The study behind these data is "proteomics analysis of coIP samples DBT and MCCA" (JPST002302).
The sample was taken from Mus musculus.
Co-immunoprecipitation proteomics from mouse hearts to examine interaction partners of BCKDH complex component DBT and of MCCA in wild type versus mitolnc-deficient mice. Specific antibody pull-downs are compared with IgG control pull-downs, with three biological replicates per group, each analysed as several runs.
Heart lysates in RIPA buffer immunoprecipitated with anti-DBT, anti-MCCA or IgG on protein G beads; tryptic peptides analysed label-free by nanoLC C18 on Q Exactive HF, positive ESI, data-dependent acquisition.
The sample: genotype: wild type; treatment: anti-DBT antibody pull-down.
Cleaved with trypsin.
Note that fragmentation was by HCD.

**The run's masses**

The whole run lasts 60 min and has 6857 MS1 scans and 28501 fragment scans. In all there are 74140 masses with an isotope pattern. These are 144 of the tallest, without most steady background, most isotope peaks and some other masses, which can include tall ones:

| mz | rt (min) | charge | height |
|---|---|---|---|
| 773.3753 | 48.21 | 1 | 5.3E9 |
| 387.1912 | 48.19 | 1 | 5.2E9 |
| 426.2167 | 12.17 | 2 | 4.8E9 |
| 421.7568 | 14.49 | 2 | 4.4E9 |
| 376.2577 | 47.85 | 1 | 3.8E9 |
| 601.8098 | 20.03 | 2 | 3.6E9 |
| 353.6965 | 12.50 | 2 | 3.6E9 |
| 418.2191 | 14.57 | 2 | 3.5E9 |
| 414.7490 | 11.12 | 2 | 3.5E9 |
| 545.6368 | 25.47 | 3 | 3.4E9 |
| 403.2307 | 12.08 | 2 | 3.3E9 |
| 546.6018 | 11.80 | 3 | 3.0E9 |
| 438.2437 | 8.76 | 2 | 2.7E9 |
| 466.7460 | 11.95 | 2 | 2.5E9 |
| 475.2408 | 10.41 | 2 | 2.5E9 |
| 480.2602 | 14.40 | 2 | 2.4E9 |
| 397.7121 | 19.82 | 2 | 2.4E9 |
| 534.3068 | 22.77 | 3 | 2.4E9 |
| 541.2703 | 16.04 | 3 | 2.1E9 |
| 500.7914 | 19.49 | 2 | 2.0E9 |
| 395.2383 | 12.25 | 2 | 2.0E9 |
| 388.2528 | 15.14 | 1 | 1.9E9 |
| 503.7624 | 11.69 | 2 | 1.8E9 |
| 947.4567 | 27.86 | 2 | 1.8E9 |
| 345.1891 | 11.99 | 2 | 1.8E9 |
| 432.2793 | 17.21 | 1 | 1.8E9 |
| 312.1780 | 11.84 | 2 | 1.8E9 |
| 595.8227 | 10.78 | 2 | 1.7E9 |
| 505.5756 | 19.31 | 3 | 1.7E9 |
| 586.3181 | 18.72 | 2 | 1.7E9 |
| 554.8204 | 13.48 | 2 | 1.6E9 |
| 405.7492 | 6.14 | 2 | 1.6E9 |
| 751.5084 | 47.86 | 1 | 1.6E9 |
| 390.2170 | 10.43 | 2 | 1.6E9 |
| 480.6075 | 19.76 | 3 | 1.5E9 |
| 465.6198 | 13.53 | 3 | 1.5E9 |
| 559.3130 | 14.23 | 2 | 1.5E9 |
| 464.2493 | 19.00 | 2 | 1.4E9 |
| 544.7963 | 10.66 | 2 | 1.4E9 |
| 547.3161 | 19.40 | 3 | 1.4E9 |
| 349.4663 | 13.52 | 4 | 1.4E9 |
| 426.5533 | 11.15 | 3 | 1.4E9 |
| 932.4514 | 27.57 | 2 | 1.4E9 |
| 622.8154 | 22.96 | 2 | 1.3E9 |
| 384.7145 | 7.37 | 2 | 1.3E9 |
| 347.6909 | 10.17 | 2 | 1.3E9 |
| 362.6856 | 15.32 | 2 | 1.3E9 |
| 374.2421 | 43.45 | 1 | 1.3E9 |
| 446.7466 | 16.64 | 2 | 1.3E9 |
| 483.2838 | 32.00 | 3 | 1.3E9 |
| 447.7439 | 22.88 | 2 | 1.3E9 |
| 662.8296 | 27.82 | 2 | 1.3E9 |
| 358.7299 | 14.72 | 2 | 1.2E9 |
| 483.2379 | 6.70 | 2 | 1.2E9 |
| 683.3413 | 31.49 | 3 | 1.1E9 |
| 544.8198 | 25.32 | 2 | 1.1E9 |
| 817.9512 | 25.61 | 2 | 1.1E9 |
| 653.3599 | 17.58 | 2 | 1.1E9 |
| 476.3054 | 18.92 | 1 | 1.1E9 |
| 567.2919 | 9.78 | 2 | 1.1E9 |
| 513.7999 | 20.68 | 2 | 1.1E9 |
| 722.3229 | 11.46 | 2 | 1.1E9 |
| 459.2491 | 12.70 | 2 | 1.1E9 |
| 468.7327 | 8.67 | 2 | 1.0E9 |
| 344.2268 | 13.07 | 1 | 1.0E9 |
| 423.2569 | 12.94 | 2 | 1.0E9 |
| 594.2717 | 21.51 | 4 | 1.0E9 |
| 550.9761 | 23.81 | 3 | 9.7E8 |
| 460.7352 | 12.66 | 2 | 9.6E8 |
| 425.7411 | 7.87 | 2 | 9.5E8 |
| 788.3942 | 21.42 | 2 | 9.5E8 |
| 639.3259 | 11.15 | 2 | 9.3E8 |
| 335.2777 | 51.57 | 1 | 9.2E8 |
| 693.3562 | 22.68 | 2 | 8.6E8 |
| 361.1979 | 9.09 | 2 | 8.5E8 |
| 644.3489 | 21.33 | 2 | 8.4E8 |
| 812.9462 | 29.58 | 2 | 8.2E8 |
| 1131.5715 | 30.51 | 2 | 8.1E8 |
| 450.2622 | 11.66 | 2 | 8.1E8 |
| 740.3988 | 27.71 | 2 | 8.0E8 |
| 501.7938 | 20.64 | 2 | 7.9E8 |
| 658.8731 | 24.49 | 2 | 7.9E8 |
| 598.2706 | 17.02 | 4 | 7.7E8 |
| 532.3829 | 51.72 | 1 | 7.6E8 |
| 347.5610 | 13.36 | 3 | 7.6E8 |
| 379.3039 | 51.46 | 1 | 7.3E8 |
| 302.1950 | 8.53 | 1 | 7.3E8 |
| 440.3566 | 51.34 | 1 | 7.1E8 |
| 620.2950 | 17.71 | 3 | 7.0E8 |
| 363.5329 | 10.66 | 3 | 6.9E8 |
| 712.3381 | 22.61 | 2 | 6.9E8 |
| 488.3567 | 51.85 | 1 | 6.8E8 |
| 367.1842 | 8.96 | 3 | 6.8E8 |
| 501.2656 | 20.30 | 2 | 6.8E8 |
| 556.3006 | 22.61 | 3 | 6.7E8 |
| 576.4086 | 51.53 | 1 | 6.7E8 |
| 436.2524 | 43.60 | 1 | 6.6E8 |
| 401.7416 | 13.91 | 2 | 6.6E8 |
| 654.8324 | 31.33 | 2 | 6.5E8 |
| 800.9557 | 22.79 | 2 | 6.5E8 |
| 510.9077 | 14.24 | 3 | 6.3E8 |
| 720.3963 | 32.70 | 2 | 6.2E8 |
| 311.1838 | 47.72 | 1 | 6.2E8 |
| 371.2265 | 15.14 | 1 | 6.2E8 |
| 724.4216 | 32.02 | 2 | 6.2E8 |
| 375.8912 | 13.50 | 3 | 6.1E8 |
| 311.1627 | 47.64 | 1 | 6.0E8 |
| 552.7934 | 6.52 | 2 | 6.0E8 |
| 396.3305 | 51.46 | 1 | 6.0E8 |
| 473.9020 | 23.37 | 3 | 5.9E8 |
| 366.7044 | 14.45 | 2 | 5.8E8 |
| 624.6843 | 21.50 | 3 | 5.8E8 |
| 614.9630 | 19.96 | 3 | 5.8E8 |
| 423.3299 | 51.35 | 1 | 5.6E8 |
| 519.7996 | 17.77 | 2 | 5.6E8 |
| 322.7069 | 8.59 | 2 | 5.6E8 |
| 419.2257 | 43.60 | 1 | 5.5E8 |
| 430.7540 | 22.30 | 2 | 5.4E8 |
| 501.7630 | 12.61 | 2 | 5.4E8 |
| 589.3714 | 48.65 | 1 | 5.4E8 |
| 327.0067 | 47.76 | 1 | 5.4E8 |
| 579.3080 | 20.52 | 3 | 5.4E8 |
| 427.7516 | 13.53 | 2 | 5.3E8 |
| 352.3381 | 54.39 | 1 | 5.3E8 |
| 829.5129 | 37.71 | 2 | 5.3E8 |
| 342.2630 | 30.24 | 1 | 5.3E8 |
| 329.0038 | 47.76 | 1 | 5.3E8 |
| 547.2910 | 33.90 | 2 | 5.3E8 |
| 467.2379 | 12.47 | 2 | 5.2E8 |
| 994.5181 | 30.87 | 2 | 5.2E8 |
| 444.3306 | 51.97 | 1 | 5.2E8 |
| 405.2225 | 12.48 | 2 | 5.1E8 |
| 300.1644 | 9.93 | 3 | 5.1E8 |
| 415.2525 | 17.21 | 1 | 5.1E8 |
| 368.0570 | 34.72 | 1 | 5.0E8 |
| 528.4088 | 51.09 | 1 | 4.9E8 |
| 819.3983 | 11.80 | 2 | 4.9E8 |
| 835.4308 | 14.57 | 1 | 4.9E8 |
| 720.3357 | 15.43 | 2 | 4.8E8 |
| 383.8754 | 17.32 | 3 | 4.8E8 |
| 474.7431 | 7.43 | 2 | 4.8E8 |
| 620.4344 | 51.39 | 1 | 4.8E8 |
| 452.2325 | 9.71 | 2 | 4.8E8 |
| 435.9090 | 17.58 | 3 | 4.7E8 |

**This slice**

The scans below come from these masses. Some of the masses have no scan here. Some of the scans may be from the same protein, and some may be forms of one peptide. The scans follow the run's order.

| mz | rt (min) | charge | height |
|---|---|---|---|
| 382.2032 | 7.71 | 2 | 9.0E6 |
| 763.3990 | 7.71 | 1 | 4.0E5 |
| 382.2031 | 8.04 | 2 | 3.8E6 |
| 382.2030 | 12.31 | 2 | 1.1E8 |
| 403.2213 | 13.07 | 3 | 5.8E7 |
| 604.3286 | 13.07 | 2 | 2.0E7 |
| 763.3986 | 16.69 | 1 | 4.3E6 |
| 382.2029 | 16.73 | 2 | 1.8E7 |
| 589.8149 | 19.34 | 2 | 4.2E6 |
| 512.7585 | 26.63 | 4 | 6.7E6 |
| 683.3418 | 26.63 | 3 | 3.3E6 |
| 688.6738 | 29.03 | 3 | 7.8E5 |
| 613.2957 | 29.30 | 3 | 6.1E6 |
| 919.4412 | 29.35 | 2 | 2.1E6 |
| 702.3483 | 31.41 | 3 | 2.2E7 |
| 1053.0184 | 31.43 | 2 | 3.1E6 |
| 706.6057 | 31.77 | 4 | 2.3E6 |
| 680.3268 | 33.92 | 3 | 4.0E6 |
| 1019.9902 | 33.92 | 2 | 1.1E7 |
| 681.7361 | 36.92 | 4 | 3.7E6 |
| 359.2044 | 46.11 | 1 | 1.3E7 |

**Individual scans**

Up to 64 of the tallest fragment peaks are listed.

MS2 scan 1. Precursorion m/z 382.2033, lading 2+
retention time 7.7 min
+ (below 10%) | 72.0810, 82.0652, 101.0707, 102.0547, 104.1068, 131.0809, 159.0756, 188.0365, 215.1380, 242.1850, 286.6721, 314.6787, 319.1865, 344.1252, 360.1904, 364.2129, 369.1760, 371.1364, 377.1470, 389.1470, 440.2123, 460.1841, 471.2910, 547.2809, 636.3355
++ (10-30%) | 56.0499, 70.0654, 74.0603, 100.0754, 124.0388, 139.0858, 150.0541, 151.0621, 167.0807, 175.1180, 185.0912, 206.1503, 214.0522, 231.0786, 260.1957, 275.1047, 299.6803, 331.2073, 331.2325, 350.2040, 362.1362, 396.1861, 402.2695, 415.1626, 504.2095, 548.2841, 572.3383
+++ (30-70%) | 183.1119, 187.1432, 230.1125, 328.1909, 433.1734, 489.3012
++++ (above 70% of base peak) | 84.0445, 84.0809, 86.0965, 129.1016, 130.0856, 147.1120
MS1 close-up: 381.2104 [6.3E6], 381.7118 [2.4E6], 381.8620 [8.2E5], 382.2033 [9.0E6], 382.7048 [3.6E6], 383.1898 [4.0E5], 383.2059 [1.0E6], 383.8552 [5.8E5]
Annotated peaks:
mz,ion
147.1120,y1
86.0965,Imm-L/I
84.0809,Imm-K-NH3
129.1016,y1-H2O
130.0856,y1-NH3
489.3012,y5
230.1125,internal-SAA
433.1734,b4
260.1957,y2
74.0603,Imm-T
572.3383,y6-CH4SO
415.1626,b4-H2O
331.2325,y3
275.1047,b2
362.1362,b3
504.2095,b5
100.0754,a1
402.2695,y4
350.2040,precursor-CH4SO^2+
636.3355,y6
471.2910,y5-H2O
440.2123,b5-CH4SO
369.1760,b4-CH4SO
377.1470,internal-M[Oxidation]SAA
242.1850,y2-H2O
344.1252,b3-H2O
Interpretation: [Delta:H(2)C(2)]-TM[Oxidation]SAALK
Conf.: highly likely, 90%
Close rivals: none
Source protein: Lipoamide acyltransferase component of branched-chain alpha-keto acid dehydrogenase complex, mitochondrial (Dbt, P53395)

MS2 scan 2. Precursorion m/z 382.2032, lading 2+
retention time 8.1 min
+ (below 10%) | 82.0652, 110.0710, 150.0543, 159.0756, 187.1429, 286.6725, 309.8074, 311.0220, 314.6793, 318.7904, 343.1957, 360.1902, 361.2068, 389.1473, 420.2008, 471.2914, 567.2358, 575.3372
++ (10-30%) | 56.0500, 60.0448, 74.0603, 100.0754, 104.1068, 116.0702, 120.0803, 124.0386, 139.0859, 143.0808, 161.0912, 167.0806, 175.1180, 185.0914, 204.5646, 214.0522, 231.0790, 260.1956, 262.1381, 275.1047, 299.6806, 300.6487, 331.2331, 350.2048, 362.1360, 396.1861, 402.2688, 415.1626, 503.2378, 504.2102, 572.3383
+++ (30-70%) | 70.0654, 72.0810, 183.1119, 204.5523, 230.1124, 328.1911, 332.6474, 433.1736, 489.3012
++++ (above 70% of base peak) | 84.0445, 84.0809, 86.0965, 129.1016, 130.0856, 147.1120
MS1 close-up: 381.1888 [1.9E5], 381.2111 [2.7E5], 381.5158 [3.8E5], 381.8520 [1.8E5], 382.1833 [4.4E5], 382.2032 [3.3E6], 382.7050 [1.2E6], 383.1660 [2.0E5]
The same precursor as scan 1 and at about the same time. Recurring here: that scan's b3, b4, b5, y1, y2, y3, y4 and y5.
Annotated peaks:
mz,ion
86.0965,Imm-L/I
147.1120,y1
84.0809,Imm-K-NH3
129.1016,y1-H2O
130.0856,y1-NH3
489.3012,y5
230.1124,internal-SAA
433.1736,b4
260.1956,y2
572.3383,y6-CH4SO
331.2331,y3
74.0603,Imm-T
415.1626,b4-H2O
504.2102,b5
60.0448,Imm-S
275.1047,b2
100.0754,a1
350.2048,precursor-CH4SO^2+
402.2688,y4
362.1360,b3
471.2914,y5-H2O
343.1957,internal-SAAL
Interpretation: [Delta:H(2)C(2)]-TM[Oxidation]SAALK
Conf.: highly likely, 90%
Close rivals: none
Source protein: Lipoamide acyltransferase component of branched-chain alpha-keto acid dehydrogenase complex, mitochondrial (Dbt, P53395)

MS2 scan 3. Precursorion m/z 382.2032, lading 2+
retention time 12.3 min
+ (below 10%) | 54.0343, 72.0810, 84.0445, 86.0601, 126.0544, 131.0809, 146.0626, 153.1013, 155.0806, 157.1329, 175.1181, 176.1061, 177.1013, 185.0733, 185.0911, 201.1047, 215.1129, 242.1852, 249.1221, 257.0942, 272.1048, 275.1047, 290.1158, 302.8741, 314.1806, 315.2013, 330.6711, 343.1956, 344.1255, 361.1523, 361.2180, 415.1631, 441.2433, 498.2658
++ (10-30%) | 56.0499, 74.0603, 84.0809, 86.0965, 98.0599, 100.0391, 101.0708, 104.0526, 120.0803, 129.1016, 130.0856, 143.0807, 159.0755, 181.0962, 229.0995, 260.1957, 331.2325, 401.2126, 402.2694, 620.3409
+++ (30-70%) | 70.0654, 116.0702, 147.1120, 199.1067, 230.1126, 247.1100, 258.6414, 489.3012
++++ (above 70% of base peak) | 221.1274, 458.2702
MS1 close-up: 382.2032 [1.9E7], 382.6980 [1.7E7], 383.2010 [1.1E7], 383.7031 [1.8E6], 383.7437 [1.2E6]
The same precursor as scan 2, but 4 min later. A modification may sit on another residue here, which would move the fragments between the two sites. Shared peaks include that scan's b2, y1, y2, y3, y4 and y5.
Annotated peaks:
mz,ion
116.0702,a1
230.1126,internal-SAA
489.3012,y5
147.1120,y1
247.1100,a2
86.0965,Imm-L/I
260.1957,y2
129.1016,y1-H2O
130.0856,y1-NH3
84.0809,Imm-K-NH3
104.0526,Imm-M
74.0603,Imm-T
331.2325,y3
620.3409,y6
402.2694,y4
343.1956,internal-SAAL
361.1523,internal-MSAA
257.0942,b2-H2O
415.1631,b4-H2O
344.1255,b3-H2O
275.1047,b2
242.1852,y2-H2O
290.1158,internal-MSA
272.1048,internal-MSA-H2O
Interpretation: [Acetyl]-TMSAALK
Conf.: highly likely, 90%
Close rivals: none
Source protein: Lipoamide acyltransferase component of branched-chain alpha-keto acid dehydrogenase complex, mitochondrial (Dbt, P53395)

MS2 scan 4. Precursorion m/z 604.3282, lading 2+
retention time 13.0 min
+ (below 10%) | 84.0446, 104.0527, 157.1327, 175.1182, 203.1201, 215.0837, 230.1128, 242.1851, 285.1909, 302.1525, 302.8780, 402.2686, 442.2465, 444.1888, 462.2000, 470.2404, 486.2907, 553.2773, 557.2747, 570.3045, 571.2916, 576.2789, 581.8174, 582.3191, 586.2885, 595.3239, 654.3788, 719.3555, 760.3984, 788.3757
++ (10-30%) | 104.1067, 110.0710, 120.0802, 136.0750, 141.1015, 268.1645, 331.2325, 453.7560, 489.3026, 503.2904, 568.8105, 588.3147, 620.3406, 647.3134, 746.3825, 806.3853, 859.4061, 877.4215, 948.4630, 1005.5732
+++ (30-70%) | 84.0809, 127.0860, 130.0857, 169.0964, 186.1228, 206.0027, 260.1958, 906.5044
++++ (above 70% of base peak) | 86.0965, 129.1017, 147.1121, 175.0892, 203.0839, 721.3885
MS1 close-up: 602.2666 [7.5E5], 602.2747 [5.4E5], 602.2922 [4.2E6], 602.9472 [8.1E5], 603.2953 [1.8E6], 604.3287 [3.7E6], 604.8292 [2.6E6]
Compared with scan 3, the neutral mass is about 444.25 Da heavier. Recurring here: that scan's y1, y2, y3, y4, y5 and y6. Moved by the same mass: scan 3's b2 to 719.3555 (b6 here).
Annotated peaks:
mz,ion
147.1121,y1
86.0965,Imm-L/I
203.0839,b2
129.1017,y1-H2O
175.0892,a2
721.3885,y7
84.0809,Imm-K-NH3
130.0857,y1-NH3
906.5044,y8
260.1958,y2
453.7560,y8^2+
1005.5732,y9
503.2904,y9^2+
620.3406,y6
948.4630,b9
877.4215,b8
331.2325,y3
568.8105,y10^2+
489.3026,y5
588.3147,b5
859.4061,b8-H2O
806.3853,b7
285.1909,internal-VK[Carbamidomethyl]
402.2686,y4
719.3555,b6
788.3757,b7-H2O
104.0527,Imm-M
470.2404,b4-NH3
595.3239,precursor-H2O^2+
230.1128,internal-SAA
242.1851,y2-H2O
570.3045,b5-H2O
571.2916,b5-NH3
302.1525,b3
Interpretation: AMVK[Carbamidomethyl]TMSAALK
Conf.: highly likely, 90%
Close rivals: none
Source protein: Lipoamide acyltransferase component of branched-chain alpha-keto acid dehydrogenase complex, mitochondrial (Dbt, P53395)

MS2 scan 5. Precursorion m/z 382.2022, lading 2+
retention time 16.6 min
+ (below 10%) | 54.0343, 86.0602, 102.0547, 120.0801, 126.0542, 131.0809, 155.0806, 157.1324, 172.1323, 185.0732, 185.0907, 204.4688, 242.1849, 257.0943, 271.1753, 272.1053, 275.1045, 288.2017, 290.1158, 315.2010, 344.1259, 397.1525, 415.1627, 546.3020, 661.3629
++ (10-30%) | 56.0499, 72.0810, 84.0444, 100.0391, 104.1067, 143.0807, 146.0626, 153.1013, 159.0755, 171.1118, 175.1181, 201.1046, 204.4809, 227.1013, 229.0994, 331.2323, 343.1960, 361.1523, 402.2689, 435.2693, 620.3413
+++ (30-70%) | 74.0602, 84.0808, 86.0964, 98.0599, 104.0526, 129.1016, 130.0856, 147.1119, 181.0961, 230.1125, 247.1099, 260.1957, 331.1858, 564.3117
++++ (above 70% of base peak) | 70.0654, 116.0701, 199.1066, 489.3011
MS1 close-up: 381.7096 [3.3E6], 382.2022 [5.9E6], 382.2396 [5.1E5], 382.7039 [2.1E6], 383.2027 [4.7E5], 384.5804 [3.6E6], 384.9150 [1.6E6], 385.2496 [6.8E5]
The same precursor as scan 3, but 4 min later. Recurring here: that scan's b2, y1, y2, y3, y4, y5 and y6.
Annotated peaks:
mz,ion
116.0701,a1
489.3011,y5
230.1125,internal-SAA
86.0964,Imm-L/I
147.1119,y1
84.0808,Imm-K-NH3
129.1016,y1-H2O
247.1099,a2
74.0602,Imm-T
260.1957,y2
130.0856,y1-NH3
104.0526,Imm-M
331.2323,y3
620.3413,y6
402.2689,y4
361.1523,internal-MSAA
343.1960,internal-SAAL
415.1627,b4-H2O
257.0943,b2-H2O
290.1158,internal-MSA
344.1259,b3-H2O
275.1045,b2
242.1849,y2-H2O
272.1053,internal-MSA-H2O
Interpretation: [Acetyl]-TMSAALK
Conf.: highly likely, 90%
Close rivals: none
Source protein: Lipoamide acyltransferase component of branched-chain alpha-keto acid dehydrogenase complex, mitochondrial (Dbt, P53395)

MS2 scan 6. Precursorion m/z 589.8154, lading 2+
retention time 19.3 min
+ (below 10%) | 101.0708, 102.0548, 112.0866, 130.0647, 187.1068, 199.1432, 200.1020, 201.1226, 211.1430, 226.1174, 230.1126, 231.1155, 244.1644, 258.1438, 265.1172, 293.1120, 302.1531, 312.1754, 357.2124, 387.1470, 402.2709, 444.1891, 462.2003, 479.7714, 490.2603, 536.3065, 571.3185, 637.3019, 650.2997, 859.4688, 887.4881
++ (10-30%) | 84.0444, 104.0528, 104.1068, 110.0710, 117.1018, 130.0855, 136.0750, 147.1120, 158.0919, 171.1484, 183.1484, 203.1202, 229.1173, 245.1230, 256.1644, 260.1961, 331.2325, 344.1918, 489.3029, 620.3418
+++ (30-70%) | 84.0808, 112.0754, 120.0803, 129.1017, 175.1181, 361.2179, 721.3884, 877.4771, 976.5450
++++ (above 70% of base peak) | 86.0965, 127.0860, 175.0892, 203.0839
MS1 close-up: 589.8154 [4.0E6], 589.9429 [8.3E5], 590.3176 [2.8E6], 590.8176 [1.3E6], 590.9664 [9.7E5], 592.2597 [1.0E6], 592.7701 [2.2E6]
Relative to scan 4, this peptide measures about 29.03 Da lighter. The peaks in common include scan 4's b3, y1, y2, y3, y4, y5, y6 and y7. Shifted by that mass: that scan's y8 to 877.4771, y9 to 976.5450.
Annotated peaks:
mz,ion
175.0892,a2
203.0839,b2
86.0965,Imm-L/I
721.3884,y7
877.4771,y8
129.1017,y1-H2O
976.5450,y9
84.0808,Imm-K-NH3
147.1120,y1
256.1644,internal-VK[Formyl]
620.3418,y6
203.1202,internal-MV-CO
489.3029,y5
130.0855,y1-NH3
331.2325,y3
260.1961,y2
104.0528,Imm-M
258.1438,internal-K[Formyl]T
357.2124,internal-VK[Formyl]T
402.2709,y4
479.7714,y9-H2O^2+
302.1531,b3
231.1155,internal-MV
859.4688,y8-H2O
230.1126,internal-SAA
Interpretation: AMVK[Formyl]TMSAALK
Conf.: highly likely, 90%
Close rivals: none
Source protein: Lipoamide acyltransferase component of branched-chain alpha-keto acid dehydrogenase complex, mitochondrial (Dbt, P53395)

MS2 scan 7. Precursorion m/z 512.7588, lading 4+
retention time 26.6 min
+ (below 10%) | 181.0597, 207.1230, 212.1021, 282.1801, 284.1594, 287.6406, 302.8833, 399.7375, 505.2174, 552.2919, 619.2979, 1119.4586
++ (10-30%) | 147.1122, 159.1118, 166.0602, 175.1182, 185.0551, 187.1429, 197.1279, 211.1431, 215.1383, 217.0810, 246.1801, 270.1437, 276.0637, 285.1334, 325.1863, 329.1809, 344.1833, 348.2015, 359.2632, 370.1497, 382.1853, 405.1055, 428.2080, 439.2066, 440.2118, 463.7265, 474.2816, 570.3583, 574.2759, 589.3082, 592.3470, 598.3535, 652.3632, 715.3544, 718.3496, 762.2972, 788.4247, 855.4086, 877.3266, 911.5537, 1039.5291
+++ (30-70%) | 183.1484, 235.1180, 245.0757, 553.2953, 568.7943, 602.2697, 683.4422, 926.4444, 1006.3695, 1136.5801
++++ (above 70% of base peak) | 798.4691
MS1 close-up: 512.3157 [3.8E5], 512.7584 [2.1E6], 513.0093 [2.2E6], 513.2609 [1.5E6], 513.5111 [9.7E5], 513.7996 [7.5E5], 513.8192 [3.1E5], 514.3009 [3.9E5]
Annotated peaks:
mz,ion
798.4691,y7-H2O
683.4422,y6-H2O
183.1484,a2
602.2697,internal-PHFGY
911.5537,y8-H2O
211.1431,b2
147.1122,y1
405.1055,internal-C[Carbamidomethyl]DE
715.3544,b6
246.1801,y2
359.2632,y3
439.2066,internal-PHFG
570.3583,y5-H2O
348.2015,b3
382.1853,internal-PHF
762.2972,internal-PHFGYC[Carbamidomethyl]
505.2174,internal-HFGY
552.2919,b5
399.7375,y7-H2O^2+
1119.4586,b9
Interpretation: IPHFGYC[Carbamidomethyl]DEIDLTQLVK
Conf.: almost certain, 99%
Close rivals: none
Source protein: Lipoamide acyltransferase component of branched-chain alpha-keto acid dehydrogenase complex, mitochondrial (Dbt, P53395)

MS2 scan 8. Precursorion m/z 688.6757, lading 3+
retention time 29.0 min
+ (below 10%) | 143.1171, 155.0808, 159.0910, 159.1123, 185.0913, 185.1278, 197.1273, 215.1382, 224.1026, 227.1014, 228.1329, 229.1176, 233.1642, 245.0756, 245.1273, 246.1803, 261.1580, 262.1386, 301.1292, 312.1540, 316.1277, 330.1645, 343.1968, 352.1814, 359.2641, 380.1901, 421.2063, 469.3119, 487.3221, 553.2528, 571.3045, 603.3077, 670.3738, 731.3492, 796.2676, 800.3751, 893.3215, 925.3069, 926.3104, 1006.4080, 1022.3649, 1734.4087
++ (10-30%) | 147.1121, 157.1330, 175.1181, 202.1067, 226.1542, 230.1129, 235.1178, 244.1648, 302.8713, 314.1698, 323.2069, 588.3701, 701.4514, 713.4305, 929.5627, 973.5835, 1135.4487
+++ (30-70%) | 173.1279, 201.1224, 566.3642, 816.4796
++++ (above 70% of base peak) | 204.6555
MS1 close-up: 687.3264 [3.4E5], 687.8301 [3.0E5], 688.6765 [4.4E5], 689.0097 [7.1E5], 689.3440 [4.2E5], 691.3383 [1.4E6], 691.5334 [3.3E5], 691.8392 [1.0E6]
Annotated peaks:
mz,ion
816.4796,y7
1135.4487,b9
147.1121,y1
244.1648,y4^2+
701.4514,y6
588.3701,y5
929.5627,y8
343.1968,internal-LTQ
731.3492,b6
487.3221,y4
312.1540,internal-DLT-H2O
469.3119,y4-H2O
246.1803,y2
1006.4080,b8
359.2641,y3
330.1645,internal-DLT
Interpretation: IPH[Oxidation]FGYC[Carbamidomethyl]DEIDLTQLVK
Conf.: about even, 40%
Close rivals: IP[Oxidation]HFGYC[Carbamidomethyl]DEIDLTQLVK (less likely, 30%); another sequence or form (less likely, 30%)
Localization is not certain.
Source protein: Lipoamide acyltransferase component of branched-chain alpha-keto acid dehydrogenase complex, mitochondrial (Dbt, P53395), if the peptide is right

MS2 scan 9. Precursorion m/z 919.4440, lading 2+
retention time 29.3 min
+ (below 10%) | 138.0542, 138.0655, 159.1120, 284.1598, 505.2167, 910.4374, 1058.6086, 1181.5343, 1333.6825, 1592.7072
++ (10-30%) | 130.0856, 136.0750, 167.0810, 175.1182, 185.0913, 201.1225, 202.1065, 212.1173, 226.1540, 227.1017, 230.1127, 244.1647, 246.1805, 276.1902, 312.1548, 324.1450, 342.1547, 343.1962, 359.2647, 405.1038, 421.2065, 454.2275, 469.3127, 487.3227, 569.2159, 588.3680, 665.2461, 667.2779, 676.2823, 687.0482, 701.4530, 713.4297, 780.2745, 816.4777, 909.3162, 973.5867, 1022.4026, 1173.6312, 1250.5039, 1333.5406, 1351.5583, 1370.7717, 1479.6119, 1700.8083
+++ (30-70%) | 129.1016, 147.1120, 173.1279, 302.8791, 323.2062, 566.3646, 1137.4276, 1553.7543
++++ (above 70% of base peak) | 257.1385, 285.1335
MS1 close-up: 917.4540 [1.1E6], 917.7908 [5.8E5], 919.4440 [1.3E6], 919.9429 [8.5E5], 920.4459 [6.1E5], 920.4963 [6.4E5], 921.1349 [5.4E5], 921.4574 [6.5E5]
Against scan 7, this peptide measures about 210.13 Da lighter. Shared peaks include that scan's y1, y2 and y3. Moved by the same mass: that scan's b5 to 342.1547 (b3 here), b6 to 505.2167 (b4 here), b9 to 909.3162 (b7 here).
Annotated peaks:
mz,ion
285.1335,b2
257.1385,a2
1137.4276,b9
129.1016,y1-H2O
1553.7543,y13
147.1120,y1
909.3162,b7
1022.4026,b8
1250.5039,b10
130.0856,y1-NH3
136.0750,Imm-Y
246.1805,y2
230.1127,internal-TQ
701.4530,y6
588.3680,y5
816.4777,y7
1700.8083,y14
1479.6119,b12
1351.5583,b11
487.3227,y4
780.2745,b6
1333.5406,b11-H2O
324.1450,b3-H2O
343.1962,internal-LTQ
1173.6312,y10
665.2461,b5
676.2823,b11^2+
342.1547,b3
469.3127,y4-H2O
667.2779,b11-H2O^2+
569.2159,b9^2+
359.2647,y3
405.1038,internal-C[Carbamidomethyl]DE
505.2167,b4
1592.7072,b13
1058.6086,y9
910.4374,precursor-H2O^2+
Interpretation: HFGYC[Carbamidomethyl]DEIDLTQLVK
Conf.: almost certain, 99%
Close rivals: none
Source protein: Lipoamide acyltransferase component of branched-chain alpha-keto acid dehydrogenase complex, mitochondrial (Dbt, P53395)

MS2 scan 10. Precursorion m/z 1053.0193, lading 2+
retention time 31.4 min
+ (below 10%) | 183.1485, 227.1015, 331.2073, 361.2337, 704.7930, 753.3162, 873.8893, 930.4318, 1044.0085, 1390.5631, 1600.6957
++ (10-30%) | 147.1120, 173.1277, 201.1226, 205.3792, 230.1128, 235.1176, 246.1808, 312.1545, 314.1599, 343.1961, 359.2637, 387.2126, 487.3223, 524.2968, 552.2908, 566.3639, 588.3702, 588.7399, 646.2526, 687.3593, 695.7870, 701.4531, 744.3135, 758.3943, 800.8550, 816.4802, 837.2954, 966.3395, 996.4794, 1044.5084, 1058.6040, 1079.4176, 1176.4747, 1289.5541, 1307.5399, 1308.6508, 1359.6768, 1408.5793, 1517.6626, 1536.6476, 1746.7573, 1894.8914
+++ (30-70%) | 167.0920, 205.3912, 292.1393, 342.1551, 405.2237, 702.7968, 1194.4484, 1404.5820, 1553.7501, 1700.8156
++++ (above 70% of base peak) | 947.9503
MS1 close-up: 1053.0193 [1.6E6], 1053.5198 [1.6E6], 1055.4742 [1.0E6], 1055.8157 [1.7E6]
Against scan 7, this peptide measures about 57.02 Da heavier. Shared peaks include scan 7's y1, y2 and y3. Moved by the same mass: scan 7's b3 to 405.2237, b9 to 1176.4747.
Annotated peaks:
mz,ion
947.9503,y15^2+
702.7968,b11^2+
342.1551,internal-H[Carbamidomethyl]F
292.1393,internal-PH[Carbamidomethyl]
1700.8156,y14
1553.7501,y13
405.2237,b3
1404.5820,b11
996.4794,y16^2+
246.1808,y2
701.4531,y6
147.1120,y1
1176.4747,b9
359.2637,y3
387.2126,b3-H2O
552.2908,b4
588.3702,y5
314.1599,internal-H[Carbamidomethyl]F-CO
230.1128,internal-TQ
1894.8914,y15
800.8550,b13-H2O^2+
1289.5541,b10
343.1961,internal-LTQ
1058.6040,y9
816.4802,y7
487.3223,y4
1044.5084,precursor-NH3^2+
1746.7573,b14
524.2968,a4
1517.6626,b12
588.7399,b9^2+
1600.6957,b13-H2O
183.1485,a2
930.4318,b15^2+
1044.0085,precursor-H2O^2+
873.8893,b14^2+
Interpretation: IPH[Carbamidomethyl]FGYC[Carbamidomethyl]DEIDLTQLVK
Conf.: highly likely, 90%
Close rivals: none
Source protein: Lipoamide acyltransferase component of branched-chain alpha-keto acid dehydrogenase complex, mitochondrial (Dbt, P53395)

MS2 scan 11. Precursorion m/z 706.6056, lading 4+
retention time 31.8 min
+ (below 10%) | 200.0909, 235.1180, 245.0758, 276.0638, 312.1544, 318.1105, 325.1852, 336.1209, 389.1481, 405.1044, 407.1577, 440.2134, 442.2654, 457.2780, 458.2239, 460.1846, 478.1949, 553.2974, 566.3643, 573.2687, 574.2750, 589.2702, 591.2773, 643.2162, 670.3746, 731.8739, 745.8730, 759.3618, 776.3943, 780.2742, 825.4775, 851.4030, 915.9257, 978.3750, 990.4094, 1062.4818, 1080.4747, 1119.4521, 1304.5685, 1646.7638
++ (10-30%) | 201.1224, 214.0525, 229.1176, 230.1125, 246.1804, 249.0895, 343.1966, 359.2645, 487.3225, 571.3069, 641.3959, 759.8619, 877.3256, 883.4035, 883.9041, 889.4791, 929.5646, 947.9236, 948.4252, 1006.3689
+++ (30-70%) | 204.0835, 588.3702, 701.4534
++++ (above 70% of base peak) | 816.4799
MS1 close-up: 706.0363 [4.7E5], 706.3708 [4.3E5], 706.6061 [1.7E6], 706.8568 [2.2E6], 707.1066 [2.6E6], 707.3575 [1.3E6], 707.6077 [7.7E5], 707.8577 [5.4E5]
Relative to scan 10, the neutral mass is about 718.37 Da heavier. Shared peaks include that scan's y2, y3, y4, y5, y6 and y7. Moved by the same mass, divided by the ion's charge: that scan's b9^2+ to 947.9236 (b16^2+ here).
Annotated peaks:
mz,ion
816.4799,y7
588.3702,y5
701.4534,y6
929.5646,y8
230.1125,internal-TQ
249.0895,b2
343.1966,internal-LTQ
948.4252,b16^2+ 13C
201.1224,internal-ID-CO
229.1176,internal-ID
883.9041,b15^2+ 13C
947.9236,b16^2+
889.4791,b8
246.1804,y2
359.2645,y3
487.3225,y4
883.4035,b15^2+
458.2239,internal-DLTQ
759.3618,b7-NH3
235.1180,internal-PH
245.0758,internal-DE
478.1949,b5
460.1846,b5-H2O
389.1481,b4-H2O
276.0638,internal-C[Carbamidomethyl]D
825.4775,b8-CH4SO
336.1209,b3
325.1852,internal-LTQ-H2O
573.2687,b6-H2O
407.1577,b4
553.2974,b10-H2O^2+
745.8730,b13^2+
405.1044,internal-C[Carbamidomethyl]DE
589.2702,b15^3+
318.1105,b3-H2O
776.3943,b7
442.2654,internal-TQLV
591.2773,b6
Interpretation: TM[Oxidation]SAALK[Carbamidomethyl]IPHFGYC[Carbamidomethyl]DEIDLTQLVK
Conf.: highly likely, 90%
Close rivals: none
Source protein: Lipoamide acyltransferase component of branched-chain alpha-keto acid dehydrogenase complex, mitochondrial (Dbt, P53395)

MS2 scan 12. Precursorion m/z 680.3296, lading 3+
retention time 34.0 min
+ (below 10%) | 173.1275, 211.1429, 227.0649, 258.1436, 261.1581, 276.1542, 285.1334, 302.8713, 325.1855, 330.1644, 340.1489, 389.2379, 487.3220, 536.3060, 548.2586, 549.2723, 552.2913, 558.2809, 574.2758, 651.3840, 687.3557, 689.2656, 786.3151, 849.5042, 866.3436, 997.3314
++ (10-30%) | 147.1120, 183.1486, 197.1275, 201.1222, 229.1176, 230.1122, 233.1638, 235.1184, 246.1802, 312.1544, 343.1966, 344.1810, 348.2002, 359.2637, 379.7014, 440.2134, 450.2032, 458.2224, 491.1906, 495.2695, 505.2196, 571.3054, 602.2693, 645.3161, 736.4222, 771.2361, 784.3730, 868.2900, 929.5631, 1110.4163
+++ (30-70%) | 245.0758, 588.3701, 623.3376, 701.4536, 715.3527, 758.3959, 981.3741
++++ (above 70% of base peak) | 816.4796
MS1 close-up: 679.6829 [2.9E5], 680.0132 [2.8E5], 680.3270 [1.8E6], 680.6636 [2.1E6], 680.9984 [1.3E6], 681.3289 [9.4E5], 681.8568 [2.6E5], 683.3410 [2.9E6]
Compared with scan 7, this peptide measures about 9.04 Da lighter. Shared peaks include scan 7's b2, b3, b5, b6, y1, y2 and y3. Shifted by that mass: scan 7's b9 to 1110.4163.
Annotated peaks:
mz,ion
816.4796,y7
981.3741,b8
588.3701,y5
715.3527,b6
701.4536,y6
245.0758,internal-DE
201.1222,internal-ID-CO
230.1122,internal-TQ
1110.4163,b9
343.1966,internal-LTQ
147.1120,y1
602.2693,internal-PHFGY
312.1544,internal-DLT-H2O
235.1184,internal-PH
183.1486,a2
929.5631,y8
359.2637,y3
229.1176,internal-ID
246.1802,y2
458.2224,internal-DLTQ
491.1906,b8^2+
505.2196,internal-HFGY
495.2695,b4
348.2002,b3
487.3220,y4
552.2913,b5
285.1334,internal-HF
211.1429,b2
325.1855,internal-LTQ-H2O
330.1644,internal-DLT
687.3557,a6
866.3436,b7
227.0649,internal-DE-H2O
Interpretation: IPHFGYC[Trioxidation]DEIDLTQLVK
Conf.: highly likely, 90%
Close rivals: none
Source protein: Lipoamide acyltransferase component of branched-chain alpha-keto acid dehydrogenase complex, mitochondrial (Dbt, P53395)

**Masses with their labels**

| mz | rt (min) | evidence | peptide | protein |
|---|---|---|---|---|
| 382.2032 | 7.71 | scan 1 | [Delta:H(2)C(2)]-TM[Oxidation]SAALK | Dbt |
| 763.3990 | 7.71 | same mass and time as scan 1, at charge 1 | [Delta:H(2)C(2)]-TM[Oxidation]SAALK | Dbt |
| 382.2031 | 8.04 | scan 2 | [Delta:H(2)C(2)]-TM[Oxidation]SAALK | Dbt |
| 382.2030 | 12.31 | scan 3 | [Acetyl]-TMSAALK | Dbt |
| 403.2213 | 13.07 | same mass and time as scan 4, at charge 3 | AMVK[Carbamidomethyl]TMSAALK | Dbt |
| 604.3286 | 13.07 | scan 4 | AMVK[Carbamidomethyl]TMSAALK | Dbt |
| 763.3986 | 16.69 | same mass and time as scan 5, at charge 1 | [Acetyl]-TMSAALK | Dbt |
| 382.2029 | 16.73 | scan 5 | [Acetyl]-TMSAALK | Dbt |
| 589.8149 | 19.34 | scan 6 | AMVK[Formyl]TMSAALK | Dbt |
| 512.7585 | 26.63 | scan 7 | IPHFGYC[Carbamidomethyl]DEIDLTQLVK | Dbt |
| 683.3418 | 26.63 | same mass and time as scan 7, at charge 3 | IPHFGYC[Carbamidomethyl]DEIDLTQLVK | Dbt |
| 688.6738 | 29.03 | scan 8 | IPH[Oxidation]FGYC[Carbamidomethyl]DEIDLTQLVK (only a guess) | Dbt, if the peptide is right |
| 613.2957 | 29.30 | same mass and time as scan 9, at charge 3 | HFGYC[Carbamidomethyl]DEIDLTQLVK | Dbt |
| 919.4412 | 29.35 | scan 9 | HFGYC[Carbamidomethyl]DEIDLTQLVK | Dbt |
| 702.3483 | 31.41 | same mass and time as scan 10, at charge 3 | IPH[Carbamidomethyl]FGYC[Carbamidomethyl]DEIDLTQLVK | Dbt |
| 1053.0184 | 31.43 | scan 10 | IPH[Carbamidomethyl]FGYC[Carbamidomethyl]DEIDLTQLVK | Dbt |
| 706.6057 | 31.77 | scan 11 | TM[Oxidation]SAALK[Carbamidomethyl]IPHFGYC[Carbamidomethyl]DEIDLTQLVK | Dbt |
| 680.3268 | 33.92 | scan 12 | IPHFGYC[Trioxidation]DEIDLTQLVK | Dbt |
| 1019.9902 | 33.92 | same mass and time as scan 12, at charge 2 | IPHFGYC[Trioxidation]DEIDLTQLVK | Dbt |
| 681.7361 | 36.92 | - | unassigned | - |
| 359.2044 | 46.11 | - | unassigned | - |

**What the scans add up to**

- Scans 1, 2, 3, 4, 5, 6, 7, 9, 10, 11 and 12: 5 peptides of Lipoamide acyltransferase component of branched-chain alpha-keto acid dehydrogenase complex, mitochondrial (Dbt, P53395). These scans cover residues 262-289 of its 482 residues. Scan 8 may belong here too.